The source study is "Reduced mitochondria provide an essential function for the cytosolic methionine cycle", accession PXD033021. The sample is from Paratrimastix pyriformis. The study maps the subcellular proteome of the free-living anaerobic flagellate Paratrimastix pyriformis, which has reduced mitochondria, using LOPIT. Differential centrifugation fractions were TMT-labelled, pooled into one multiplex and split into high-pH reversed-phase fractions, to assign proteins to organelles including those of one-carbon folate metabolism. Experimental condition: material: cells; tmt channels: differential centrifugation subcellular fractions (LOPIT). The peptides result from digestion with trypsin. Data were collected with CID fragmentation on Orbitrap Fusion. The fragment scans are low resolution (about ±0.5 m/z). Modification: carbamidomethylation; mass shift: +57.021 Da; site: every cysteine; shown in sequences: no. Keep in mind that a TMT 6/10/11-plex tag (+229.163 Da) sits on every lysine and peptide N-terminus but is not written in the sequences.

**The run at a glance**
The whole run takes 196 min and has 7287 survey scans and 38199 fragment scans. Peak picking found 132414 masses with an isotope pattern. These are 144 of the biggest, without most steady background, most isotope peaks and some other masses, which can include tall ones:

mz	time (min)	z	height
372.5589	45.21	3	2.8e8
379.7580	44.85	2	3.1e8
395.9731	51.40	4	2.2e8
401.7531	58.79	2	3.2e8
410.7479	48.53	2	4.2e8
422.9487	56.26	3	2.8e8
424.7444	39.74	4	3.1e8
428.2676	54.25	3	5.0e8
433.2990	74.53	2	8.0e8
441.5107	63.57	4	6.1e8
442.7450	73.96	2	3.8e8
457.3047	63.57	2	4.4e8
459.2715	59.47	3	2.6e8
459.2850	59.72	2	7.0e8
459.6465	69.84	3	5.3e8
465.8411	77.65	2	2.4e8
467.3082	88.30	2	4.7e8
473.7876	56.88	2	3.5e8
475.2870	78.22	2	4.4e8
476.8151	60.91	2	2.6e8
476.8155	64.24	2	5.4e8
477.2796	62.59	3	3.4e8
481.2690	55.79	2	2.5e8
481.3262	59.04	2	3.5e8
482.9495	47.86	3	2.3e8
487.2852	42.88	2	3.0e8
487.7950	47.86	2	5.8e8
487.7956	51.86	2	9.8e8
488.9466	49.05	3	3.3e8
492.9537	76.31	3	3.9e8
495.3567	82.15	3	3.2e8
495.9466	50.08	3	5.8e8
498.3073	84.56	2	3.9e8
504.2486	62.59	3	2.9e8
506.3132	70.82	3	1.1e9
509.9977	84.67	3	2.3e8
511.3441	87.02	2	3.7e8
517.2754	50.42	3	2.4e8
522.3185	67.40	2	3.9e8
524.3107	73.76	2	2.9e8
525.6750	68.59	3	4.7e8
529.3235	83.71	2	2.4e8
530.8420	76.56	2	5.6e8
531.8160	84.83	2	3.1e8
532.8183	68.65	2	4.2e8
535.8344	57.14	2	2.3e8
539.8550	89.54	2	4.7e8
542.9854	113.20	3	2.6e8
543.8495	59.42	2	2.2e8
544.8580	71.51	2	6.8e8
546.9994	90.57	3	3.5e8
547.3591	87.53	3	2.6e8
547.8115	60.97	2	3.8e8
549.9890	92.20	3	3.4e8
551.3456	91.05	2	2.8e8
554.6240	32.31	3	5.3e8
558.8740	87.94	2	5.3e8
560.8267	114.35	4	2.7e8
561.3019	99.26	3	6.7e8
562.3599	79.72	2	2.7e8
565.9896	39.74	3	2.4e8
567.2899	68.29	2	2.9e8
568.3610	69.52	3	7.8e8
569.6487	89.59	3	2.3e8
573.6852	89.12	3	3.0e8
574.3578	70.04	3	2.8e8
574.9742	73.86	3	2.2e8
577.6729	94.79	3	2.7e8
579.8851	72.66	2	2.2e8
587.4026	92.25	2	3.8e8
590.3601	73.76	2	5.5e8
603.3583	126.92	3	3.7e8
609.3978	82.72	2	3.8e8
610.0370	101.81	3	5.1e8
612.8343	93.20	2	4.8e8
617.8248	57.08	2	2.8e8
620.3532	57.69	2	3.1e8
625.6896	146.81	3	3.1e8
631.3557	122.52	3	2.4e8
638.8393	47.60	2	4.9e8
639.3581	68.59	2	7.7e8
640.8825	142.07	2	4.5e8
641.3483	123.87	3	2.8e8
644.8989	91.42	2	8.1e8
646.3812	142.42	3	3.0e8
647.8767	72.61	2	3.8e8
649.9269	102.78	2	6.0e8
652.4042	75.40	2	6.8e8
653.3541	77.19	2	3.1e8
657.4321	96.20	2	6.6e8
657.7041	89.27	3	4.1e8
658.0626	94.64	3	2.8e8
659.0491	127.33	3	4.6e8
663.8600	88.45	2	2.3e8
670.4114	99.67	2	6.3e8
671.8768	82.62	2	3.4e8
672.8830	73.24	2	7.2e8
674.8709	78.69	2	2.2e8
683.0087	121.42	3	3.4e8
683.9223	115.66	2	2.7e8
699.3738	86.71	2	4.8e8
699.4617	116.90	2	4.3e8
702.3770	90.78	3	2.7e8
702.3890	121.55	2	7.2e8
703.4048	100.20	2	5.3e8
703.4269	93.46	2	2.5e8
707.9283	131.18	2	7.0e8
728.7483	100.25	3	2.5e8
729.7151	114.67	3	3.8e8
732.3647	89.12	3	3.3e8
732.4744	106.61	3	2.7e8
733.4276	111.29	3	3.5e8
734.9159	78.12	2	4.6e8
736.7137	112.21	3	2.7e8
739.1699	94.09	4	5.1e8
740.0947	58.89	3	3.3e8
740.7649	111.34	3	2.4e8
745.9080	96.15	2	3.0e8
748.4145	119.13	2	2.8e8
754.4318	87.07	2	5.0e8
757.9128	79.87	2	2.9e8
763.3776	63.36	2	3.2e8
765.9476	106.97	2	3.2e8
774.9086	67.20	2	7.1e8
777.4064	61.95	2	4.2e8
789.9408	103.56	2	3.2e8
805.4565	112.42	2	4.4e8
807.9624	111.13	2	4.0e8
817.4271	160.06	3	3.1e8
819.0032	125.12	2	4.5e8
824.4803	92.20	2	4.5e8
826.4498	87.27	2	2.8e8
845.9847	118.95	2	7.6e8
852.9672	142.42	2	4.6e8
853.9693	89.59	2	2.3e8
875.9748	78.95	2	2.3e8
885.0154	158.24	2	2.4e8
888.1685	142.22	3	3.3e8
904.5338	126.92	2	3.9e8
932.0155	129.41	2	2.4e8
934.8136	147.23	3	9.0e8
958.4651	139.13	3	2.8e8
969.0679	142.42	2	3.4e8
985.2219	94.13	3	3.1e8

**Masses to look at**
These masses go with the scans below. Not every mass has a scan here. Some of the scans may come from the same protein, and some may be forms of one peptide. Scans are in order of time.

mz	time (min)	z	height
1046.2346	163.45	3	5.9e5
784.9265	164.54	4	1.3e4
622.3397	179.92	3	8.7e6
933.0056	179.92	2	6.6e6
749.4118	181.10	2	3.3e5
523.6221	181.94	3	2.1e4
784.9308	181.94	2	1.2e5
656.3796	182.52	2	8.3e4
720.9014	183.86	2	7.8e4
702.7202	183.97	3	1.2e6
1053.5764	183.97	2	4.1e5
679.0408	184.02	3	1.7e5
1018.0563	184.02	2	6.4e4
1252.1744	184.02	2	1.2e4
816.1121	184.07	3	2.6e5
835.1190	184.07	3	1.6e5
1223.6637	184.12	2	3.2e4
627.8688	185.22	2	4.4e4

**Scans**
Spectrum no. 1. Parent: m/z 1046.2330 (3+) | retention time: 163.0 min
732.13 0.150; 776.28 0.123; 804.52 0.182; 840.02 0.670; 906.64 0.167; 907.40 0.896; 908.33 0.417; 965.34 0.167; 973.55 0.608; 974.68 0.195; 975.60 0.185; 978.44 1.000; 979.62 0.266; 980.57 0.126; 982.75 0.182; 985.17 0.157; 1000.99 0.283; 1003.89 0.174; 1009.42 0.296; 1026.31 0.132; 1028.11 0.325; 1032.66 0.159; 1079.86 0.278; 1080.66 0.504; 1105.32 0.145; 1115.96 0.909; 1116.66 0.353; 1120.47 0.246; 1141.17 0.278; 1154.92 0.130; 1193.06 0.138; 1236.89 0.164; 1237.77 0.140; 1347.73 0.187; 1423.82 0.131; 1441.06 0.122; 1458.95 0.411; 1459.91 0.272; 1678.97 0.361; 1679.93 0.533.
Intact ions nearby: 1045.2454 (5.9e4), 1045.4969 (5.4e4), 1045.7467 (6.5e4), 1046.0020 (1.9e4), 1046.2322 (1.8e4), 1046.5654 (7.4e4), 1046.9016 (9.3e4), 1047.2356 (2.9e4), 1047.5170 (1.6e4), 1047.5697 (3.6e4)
Sequence: SFVSVILGGFGEGAGAPAVAAAAPTGEM[Oxidation]K, probable
From: NAD(P) transhydrogenase, mitochondrial (PAPYR_8461, B0F474)
Interpreted peaks: 978.44 [y7], 1115.96 [b23^2], 907.40 [y6], 840.02 [b16^2], 973.55 [b19^2], 908.33 [y6+i], 1458.95 [y13], 1678.97 [b16], 1009.42 [b20^2], 1079.86 [b22^2], 1459.91 [y13+i], 979.62 [y7+i], 1120.47 [y9], 804.52 [b15^2], 1236.89 [b10], 1032.66 [b8], 1237.77 [b10+i], 776.28 [b14^2]

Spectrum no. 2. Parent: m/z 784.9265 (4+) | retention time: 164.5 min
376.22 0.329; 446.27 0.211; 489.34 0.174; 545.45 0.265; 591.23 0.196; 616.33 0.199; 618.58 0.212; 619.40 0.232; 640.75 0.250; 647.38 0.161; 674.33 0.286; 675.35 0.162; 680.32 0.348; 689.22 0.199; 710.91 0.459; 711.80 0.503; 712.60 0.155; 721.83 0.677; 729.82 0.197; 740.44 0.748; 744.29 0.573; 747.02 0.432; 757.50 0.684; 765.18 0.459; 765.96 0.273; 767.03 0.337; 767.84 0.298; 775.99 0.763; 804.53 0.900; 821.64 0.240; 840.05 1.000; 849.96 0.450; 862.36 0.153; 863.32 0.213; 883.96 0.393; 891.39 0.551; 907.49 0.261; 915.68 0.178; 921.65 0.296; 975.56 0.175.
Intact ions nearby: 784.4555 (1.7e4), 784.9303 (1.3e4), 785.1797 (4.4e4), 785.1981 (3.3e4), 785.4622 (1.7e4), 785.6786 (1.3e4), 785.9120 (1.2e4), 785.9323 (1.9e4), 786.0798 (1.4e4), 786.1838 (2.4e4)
Same neutral mass as scan 1, at another charge, but 2 min later. The peaks in common include that scan's b14^2, b15^2, b16^2 and y6.
Sequence: SFVSVILGGFGEGAGAPAVAAAAPTGEM[Oxidation]K, probable
From: NAD(P) transhydrogenase, mitochondrial (PAPYR_8461, B0F474)
Interpreted peaks: 840.05 [b16^2], 804.53 [b15^2], 775.99 [b14^2], 765.18 [y14^2], 767.03 [b14-H2O^2], 376.22 [y1], 545.45 [b3-H2O or b9^2], 907.49 [y6], 446.27 [b2-H2O], 975.56 [b7], 862.36 [b6]

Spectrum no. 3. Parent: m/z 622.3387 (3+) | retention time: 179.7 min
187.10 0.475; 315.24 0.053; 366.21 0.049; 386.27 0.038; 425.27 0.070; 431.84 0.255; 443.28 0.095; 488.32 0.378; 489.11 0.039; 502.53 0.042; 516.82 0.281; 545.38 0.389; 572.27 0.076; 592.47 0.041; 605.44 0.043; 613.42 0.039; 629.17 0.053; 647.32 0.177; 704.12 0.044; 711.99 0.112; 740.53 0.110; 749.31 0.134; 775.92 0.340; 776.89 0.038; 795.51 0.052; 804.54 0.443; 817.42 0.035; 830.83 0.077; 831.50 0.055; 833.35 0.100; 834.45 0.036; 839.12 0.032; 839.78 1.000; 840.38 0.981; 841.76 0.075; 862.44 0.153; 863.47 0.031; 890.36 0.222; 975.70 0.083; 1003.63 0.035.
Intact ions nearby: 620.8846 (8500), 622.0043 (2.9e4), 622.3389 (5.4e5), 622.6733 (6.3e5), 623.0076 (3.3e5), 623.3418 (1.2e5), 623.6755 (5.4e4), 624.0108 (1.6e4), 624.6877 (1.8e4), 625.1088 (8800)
Against scan 2, this peptide measures about 1271.68 Da lighter. Recurring here: that scan's b6, b7, b14^2, b15^2 and b16^2.
Sequence: SFVSVILGGFGEGAGAPA, confident
From: NAD(P) transhydrogenase, mitochondrial (PAPYR_8461, B0F474)
Interpreted peaks: 839.78 [b16^2], 187.10 [y2], 804.54 [b15^2], 545.38 [b9^2], 488.32 [b7^2], 775.92 [b14^2], 516.82 [b8^2], 431.84 [b6^2], 890.36 [y11], 647.32 [b11^2], 862.44 [b6], 749.31 [b5], 711.99 [b12^2], 740.53 [b13^2], 833.35 [y10], 443.28 [y6], 975.70 [b7], 572.27 [y7], 425.27 [y6-H2O], 315.24 [y4], 629.17 [y8], 795.51 [b15-H2O^2], 386.27 [y5], 834.45 [y10+i], 1003.63 [y12], 863.47 [b6+i]

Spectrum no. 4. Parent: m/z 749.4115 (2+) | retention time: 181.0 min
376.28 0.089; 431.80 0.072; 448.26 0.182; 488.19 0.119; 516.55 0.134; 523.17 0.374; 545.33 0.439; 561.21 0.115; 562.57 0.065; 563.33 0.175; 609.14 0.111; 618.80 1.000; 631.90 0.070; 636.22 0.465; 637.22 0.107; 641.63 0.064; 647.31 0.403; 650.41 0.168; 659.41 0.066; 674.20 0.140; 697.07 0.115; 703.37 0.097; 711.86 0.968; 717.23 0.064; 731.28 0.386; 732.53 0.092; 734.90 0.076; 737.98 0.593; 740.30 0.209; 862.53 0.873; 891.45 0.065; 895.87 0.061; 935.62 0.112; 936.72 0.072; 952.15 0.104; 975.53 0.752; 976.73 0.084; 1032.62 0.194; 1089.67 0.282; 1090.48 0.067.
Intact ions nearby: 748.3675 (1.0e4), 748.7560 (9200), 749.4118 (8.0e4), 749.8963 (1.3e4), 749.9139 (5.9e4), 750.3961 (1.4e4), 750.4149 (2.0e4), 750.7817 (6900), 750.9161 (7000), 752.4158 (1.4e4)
Compared with scan 3, the neutral mass is about 367.19 Da lighter. The peaks in common include that scan's b6 and b7. Shifted by that mass: that scan's y11 to 523.17 (y6 here), y12 to 636.22 (y7 here).
Sequence: SFVSVILGGFGEG, confident
From: NAD(P) transhydrogenase, mitochondrial (PAPYR_8461, B0F474)
Interpreted peaks: 862.53 [b6], 975.53 [b7], 636.22 [y7], 545.33 [b3-H2O], 523.17 [y6], 1089.67 [b9], 740.30 [precursor-H2O^2], 1032.62 [b8], 448.26 [y5-H2O], 563.33 [b3], 650.41 [b4], 935.62 [y10], 637.22 [y7+i], 936.72 [y10+i], 1090.48 [b9+i]

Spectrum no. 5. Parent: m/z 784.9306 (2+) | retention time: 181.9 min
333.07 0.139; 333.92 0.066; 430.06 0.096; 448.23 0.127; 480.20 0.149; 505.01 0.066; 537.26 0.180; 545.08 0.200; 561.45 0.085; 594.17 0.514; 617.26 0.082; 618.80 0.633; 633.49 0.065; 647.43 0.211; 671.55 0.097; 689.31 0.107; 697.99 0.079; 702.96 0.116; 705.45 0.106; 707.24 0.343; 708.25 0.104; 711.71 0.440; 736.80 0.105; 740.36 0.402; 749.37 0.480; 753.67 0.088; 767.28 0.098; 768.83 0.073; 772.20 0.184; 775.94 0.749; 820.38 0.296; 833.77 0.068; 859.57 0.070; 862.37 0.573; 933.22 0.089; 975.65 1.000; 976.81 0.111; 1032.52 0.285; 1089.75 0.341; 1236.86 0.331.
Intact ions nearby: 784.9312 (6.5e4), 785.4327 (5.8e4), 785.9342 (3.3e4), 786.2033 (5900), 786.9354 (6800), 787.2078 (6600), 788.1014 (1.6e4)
Compared with scan 4, the neutral mass is about 71.04 Da heavier. Shared peaks include scan 4's b6, b7, b8 and b9. Shifted by that mass: scan 4's y6 to 594.17 (y7 here), y7 to 707.24 (y8 here).
Sequence: SFVSVILGGFGEGA, probable
From: NAD(P) transhydrogenase, mitochondrial (PAPYR_8461, B0F474)
Interpreted peaks: 975.65 [b7], 775.94 [precursor-H2O^2], 862.37 [b6], 594.17 [y7], 749.37 [b5], 707.24 [y8], 1089.75 [b9], 1236.86 [b10], 820.38 [y9], 1032.52 [b8], 537.26 [y6], 480.20 [y5], 333.07 [y4], 976.81 [b7+i], 689.31 [y8-H2O], 708.25 [y8+i]

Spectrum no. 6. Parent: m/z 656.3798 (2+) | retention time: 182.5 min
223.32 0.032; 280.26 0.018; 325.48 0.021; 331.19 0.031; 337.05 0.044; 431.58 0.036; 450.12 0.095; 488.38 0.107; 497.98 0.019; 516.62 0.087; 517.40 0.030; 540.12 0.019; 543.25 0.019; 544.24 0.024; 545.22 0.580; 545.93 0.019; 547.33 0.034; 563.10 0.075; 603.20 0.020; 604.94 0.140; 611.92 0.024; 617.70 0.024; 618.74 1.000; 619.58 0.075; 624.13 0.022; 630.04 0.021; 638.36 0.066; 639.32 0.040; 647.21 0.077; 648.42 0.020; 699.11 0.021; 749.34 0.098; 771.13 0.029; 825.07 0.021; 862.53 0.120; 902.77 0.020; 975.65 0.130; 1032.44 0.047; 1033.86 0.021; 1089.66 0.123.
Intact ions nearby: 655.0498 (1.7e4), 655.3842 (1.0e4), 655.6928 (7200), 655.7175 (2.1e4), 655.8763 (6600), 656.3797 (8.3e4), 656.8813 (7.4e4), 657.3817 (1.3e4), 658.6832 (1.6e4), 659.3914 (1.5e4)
Compared with scan 4, the neutral mass is about 186.06 Da lighter. Recurring here: that scan's b6, b7, b8 and b9. Moved by the same mass: that scan's y6 to 337.05 (y4 here), y7 to 450.12 (y5 here).
Sequence: SFVSVILGGFG, confident
From: NAD(P) transhydrogenase, mitochondrial (PAPYR_8461, B0F474)
Interpreted peaks: 545.22 [b3-H2O], 975.65 [b7], 1089.66 [b9], 862.53 [b6], 749.34 [y8 or b5], 450.12 [y5], 647.21 [precursor-H2O^2], 1032.44 [b8], 337.05 [y4]

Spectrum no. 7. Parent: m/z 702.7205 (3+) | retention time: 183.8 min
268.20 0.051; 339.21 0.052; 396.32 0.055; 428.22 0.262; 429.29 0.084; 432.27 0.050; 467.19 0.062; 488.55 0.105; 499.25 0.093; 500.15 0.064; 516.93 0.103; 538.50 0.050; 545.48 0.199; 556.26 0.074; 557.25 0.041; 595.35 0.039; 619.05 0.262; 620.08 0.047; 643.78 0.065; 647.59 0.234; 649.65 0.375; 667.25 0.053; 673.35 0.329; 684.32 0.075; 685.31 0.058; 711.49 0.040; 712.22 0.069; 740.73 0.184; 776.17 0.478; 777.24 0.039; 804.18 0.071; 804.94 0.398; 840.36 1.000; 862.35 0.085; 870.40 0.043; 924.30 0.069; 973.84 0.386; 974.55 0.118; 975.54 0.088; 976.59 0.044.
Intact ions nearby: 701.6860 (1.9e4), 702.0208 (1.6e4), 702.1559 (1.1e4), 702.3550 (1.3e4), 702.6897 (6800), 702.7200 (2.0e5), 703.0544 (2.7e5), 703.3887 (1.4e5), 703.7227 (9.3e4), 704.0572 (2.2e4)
Relative to scan 3, this peptide measures about 241.15 Da heavier. Shared peaks include that scan's b6, b7^2, b8^2, b9^2, b11^2, b13^2 and b14^2. Shifted by that mass: that scan's y2 to 428.22 (y5 here), y4 to 556.26 (y7 here), y6 to 684.32 (y9 here), y8 to 870.40 (y11 here).
Sequence: SFVSVILGGFGEGAGAPAVAA, probable
From: NAD(P) transhydrogenase, mitochondrial (PAPYR_8461, B0F474)
Interpreted peaks: 840.36 [b16^2], 776.17 [b14^2], 973.84 [b19^2], 428.22 [y5], 619.05 [b10^2], 647.59 [b11^2], 545.48 [b9^2], 740.73 [b13^2], 488.55 [b7^2], 516.93 [b8^2], 499.25 [y6], 862.35 [b6], 429.29 [y5+i], 684.32 [y9], 556.26 [y7], 870.40 [y11]

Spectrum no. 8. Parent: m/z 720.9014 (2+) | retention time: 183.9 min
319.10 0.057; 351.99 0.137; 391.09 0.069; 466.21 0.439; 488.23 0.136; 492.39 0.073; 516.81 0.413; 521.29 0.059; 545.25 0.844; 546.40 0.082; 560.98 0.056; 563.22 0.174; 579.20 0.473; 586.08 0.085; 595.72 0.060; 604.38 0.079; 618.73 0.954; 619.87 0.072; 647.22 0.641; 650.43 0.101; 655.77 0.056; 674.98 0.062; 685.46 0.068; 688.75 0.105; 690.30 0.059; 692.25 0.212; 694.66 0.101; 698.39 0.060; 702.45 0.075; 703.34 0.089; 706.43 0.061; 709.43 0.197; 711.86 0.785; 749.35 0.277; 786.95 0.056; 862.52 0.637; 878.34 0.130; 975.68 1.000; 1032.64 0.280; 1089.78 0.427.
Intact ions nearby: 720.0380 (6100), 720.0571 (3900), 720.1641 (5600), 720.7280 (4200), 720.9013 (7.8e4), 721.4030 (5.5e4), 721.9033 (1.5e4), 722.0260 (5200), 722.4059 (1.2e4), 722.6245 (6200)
Compared with scan 4, this peptide measures about 57.02 Da lighter. Recurring here: that scan's b3, b4, b6, b7, b8 and b9. Shifted by that mass: that scan's y6 to 466.21 (y5 here), y7 to 579.20 (y6 here), y10 to 878.34 (y9 here).
Sequence: SFVSVILGGFGE, confident
From: NAD(P) transhydrogenase, mitochondrial (PAPYR_8461, B0F474)
Interpreted peaks: 975.68 [b7], 545.25 [b3-H2O], 711.86 [precursor-H2O^2], 862.52 [b6], 579.20 [y6], 466.21 [y5], 1089.78 [b9], 1032.64 [b8], 749.35 [b5], 692.25 [y7], 563.22 [b3], 351.99 [y3], 878.34 [y9], 650.43 [b4], 546.40 [b3-H2O+i], 391.09 [y4-H2O]

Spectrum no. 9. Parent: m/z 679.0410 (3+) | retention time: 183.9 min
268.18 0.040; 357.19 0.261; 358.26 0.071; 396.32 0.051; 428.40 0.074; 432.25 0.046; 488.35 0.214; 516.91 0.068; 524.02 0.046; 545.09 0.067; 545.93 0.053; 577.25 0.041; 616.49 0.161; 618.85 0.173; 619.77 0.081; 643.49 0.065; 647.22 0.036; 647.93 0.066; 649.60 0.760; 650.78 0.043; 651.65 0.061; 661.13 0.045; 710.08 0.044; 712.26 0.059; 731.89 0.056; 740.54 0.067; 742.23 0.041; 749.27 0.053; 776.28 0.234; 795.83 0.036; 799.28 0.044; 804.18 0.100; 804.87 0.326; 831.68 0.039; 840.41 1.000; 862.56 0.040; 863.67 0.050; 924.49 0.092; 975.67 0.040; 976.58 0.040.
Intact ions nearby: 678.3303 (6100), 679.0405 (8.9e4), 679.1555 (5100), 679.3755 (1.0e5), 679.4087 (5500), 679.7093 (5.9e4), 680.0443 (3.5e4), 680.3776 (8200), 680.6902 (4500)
Relative to scan 7, the neutral mass is about 71.04 Da lighter. The peaks in common include that scan's b6, b7^2, b10^2, b13^2, b14^2 and b16^2. Shifted by that mass: scan 7's y5 to 357.19 (y4 here), y6 to 428.40 (y5 here), y11 to 799.28 (y10 here).
Sequence: SFVSVILGGFGEGAGAPAVA, probable
From: NAD(P) transhydrogenase, mitochondrial (PAPYR_8461, B0F474)
Interpreted peaks: 840.41 [b16^2], 804.87 [b15^2], 357.19 [y4], 776.28 [b14^2], 488.35 [b7^2], 618.85 [b10^2], 924.49 [b18^2], 428.40 [y5], 358.26 [y4+i], 740.54 [b13^2], 749.27 [b5], 799.28 [y10], 742.23 [y9], 862.56 [b6], 975.67 [b7]

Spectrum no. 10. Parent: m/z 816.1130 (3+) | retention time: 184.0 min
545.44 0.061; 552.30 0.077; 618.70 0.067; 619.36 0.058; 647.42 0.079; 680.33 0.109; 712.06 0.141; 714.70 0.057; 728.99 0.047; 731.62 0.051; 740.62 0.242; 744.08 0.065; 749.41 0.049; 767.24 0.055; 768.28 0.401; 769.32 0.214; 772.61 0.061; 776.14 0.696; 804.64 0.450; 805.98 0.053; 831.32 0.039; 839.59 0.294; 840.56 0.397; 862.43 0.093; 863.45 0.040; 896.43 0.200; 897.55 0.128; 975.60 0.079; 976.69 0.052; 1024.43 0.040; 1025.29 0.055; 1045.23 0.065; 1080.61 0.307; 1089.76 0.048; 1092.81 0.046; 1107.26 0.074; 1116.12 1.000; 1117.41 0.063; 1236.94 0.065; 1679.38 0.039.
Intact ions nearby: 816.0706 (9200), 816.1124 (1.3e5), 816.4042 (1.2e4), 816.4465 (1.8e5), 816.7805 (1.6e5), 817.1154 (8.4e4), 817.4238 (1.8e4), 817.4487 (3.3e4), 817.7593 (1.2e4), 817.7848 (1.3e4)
Relative to scan 7, the neutral mass is about 340.18 Da heavier. The peaks in common include that scan's b6, b13^2 and b14^2. Shifted by that mass: scan 7's y5 to 768.28 (y9 here), y6 to 839.59 (y10 here), y7 to 896.43 (y11 here), y9 to 1024.43 (y13 here).
Sequence: SFVSVILGGFGEGAGAPAVAAAAPT, probable
From: NAD(P) transhydrogenase, mitochondrial (PAPYR_8461, B0F474)
Interpreted peaks: 776.14 [b14^2], 804.64 [b15^2], 768.28 [y9], 839.59 [y10], 740.62 [b13^2], 769.32 [y9+i], 896.43 [y11], 712.06 [b12^2], 897.55 [y11+i], 862.43 [b6], 975.60 [b7], 976.69 [b7+i], 749.41 [b5], 1089.76 [b9], 1024.43 [y13], 863.45 [b6+i]

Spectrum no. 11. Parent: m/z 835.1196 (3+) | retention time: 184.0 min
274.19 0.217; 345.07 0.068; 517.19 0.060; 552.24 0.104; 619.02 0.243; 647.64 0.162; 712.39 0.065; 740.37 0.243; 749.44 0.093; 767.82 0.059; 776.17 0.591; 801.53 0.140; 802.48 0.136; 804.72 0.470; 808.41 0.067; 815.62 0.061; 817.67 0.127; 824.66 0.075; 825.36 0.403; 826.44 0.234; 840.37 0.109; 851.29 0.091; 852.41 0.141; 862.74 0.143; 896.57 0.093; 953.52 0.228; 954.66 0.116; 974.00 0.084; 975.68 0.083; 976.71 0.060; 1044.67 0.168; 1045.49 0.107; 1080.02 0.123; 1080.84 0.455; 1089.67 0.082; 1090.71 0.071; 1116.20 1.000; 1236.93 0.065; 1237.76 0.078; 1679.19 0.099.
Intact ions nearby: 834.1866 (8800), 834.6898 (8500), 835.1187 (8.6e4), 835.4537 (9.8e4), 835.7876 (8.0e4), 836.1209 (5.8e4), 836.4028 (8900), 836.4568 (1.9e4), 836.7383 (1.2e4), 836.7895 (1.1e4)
Against scan 10, this peptide measures about 57.02 Da heavier. The two peak together, so the shorter may have broken off the longer in the ion source. Recurring here: that scan's b5, b6, b7, b9, b12^2, b13^2, b14^2 and b15^2. Shifted by that mass: that scan's y9 to 825.36 (y10 here), y10 to 896.57 (y11 here), y11 to 953.52 (y12 here).
Sequence: SFVSVILGGFGEGAGAPAVAAAAPTG, probable
From: NAD(P) transhydrogenase, mitochondrial (PAPYR_8461, B0F474)
Interpreted peaks: 776.17 [b14^2], 804.72 [b15^2], 825.36 [y10], 740.37 [b13^2], 619.02 [b10^2], 826.44 [y10+i], 953.52 [y12], 274.19 [y3], 1044.67 [b21^2], 647.64 [b11^2], 862.74 [b6], 1080.02 [b22^2], 954.66 [y12+i], 840.37 [b16^2], 749.44 [b5], 896.57 [y11], 974.00 [b19^2], 975.68 [b7], 1089.67 [b9], 1090.71 [b9+i], 345.07 [y4], 808.41 [y10-NH3], 712.39 [b12^2], 1236.93 [b10], 976.71 [b7+i]

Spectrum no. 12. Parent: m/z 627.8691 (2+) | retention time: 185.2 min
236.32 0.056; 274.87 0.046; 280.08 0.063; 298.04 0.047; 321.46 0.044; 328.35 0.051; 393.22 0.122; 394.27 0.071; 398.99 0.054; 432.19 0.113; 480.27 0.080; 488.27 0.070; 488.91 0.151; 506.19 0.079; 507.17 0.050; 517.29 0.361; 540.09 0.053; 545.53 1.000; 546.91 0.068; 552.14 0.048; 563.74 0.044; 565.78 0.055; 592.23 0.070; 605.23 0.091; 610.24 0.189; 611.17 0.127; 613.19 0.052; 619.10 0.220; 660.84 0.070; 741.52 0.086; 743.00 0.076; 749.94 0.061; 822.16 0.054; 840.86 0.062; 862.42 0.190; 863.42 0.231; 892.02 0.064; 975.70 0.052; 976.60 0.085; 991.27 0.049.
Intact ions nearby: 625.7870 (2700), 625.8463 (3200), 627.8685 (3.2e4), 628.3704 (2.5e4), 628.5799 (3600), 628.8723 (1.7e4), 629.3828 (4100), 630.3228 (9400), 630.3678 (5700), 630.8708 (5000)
Against scan 6, the neutral mass is about 57.02 Da lighter. The peaks in common include scan 6's b6 and b7. Shifted by that mass: that scan's y4 to 280.08 (y3 here), y5 to 393.22 (y4 here).
Sequence: SFVSVILGGF, confident
From: NAD(P) transhydrogenase, mitochondrial (PAPYR_8461, B0F474)
Interpreted peaks: 619.10 [precursor-H2O^2], 862.42 [b6], 393.22 [y4], 605.23 [y6], 506.19 [y5], 280.08 [y3], 975.70 [b7]

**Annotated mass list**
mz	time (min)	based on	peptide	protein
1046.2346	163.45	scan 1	SFVSVILGGFGEGAGAPAVAAAAPTGEM[Oxidation]K	NAD(P) transhydrogenase, mitochondrial (B0F474)
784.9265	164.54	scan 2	SFVSVILGGFGEGAGAPAVAAAAPTGEM[Oxidation]K	NAD(P) transhydrogenase, mitochondrial (B0F474)
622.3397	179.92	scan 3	SFVSVILGGFGEGAGAPA	NAD(P) transhydrogenase, mitochondrial (B0F474)
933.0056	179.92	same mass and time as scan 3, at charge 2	SFVSVILGGFGEGAGAPA	NAD(P) transhydrogenase, mitochondrial (B0F474)
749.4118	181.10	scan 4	SFVSVILGGFGEG	NAD(P) transhydrogenase, mitochondrial (B0F474)
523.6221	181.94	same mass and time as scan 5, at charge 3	SFVSVILGGFGEGA	NAD(P) transhydrogenase, mitochondrial (B0F474)
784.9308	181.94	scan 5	SFVSVILGGFGEGA	NAD(P) transhydrogenase, mitochondrial (B0F474)
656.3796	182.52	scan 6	SFVSVILGGFG	NAD(P) transhydrogenase, mitochondrial (B0F474)
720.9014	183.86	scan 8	SFVSVILGGFGE	NAD(P) transhydrogenase, mitochondrial (B0F474)
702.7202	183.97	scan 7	SFVSVILGGFGEGAGAPAVAA	NAD(P) transhydrogenase, mitochondrial (B0F474)
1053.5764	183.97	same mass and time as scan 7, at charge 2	SFVSVILGGFGEGAGAPAVAA	NAD(P) transhydrogenase, mitochondrial (B0F474)
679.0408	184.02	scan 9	SFVSVILGGFGEGAGAPAVA	NAD(P) transhydrogenase, mitochondrial (B0F474)
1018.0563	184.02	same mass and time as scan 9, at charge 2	SFVSVILGGFGEGAGAPAVA	NAD(P) transhydrogenase, mitochondrial (B0F474)
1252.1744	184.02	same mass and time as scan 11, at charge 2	SFVSVILGGFGEGAGAPAVAAAAPTG	NAD(P) transhydrogenase, mitochondrial (B0F474)
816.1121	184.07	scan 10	SFVSVILGGFGEGAGAPAVAAAAPT	NAD(P) transhydrogenase, mitochondrial (B0F474)
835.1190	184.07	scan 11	SFVSVILGGFGEGAGAPAVAAAAPTG	NAD(P) transhydrogenase, mitochondrial (B0F474)
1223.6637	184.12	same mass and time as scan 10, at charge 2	SFVSVILGGFGEGAGAPAVAAAAPT	NAD(P) transhydrogenase, mitochondrial (B0F474)
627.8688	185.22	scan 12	SFVSVILGGF	NAD(P) transhydrogenase, mitochondrial (B0F474)

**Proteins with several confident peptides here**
- Scans 1, 2, 3, 4, 5, 6, 7, 8, 9, 10, 11 and 12: 11 peptides of NAD(P) transhydrogenase, mitochondrial (PAPYR_8461, B0F474). These scans cover residues 299-327 of its 1151 residues.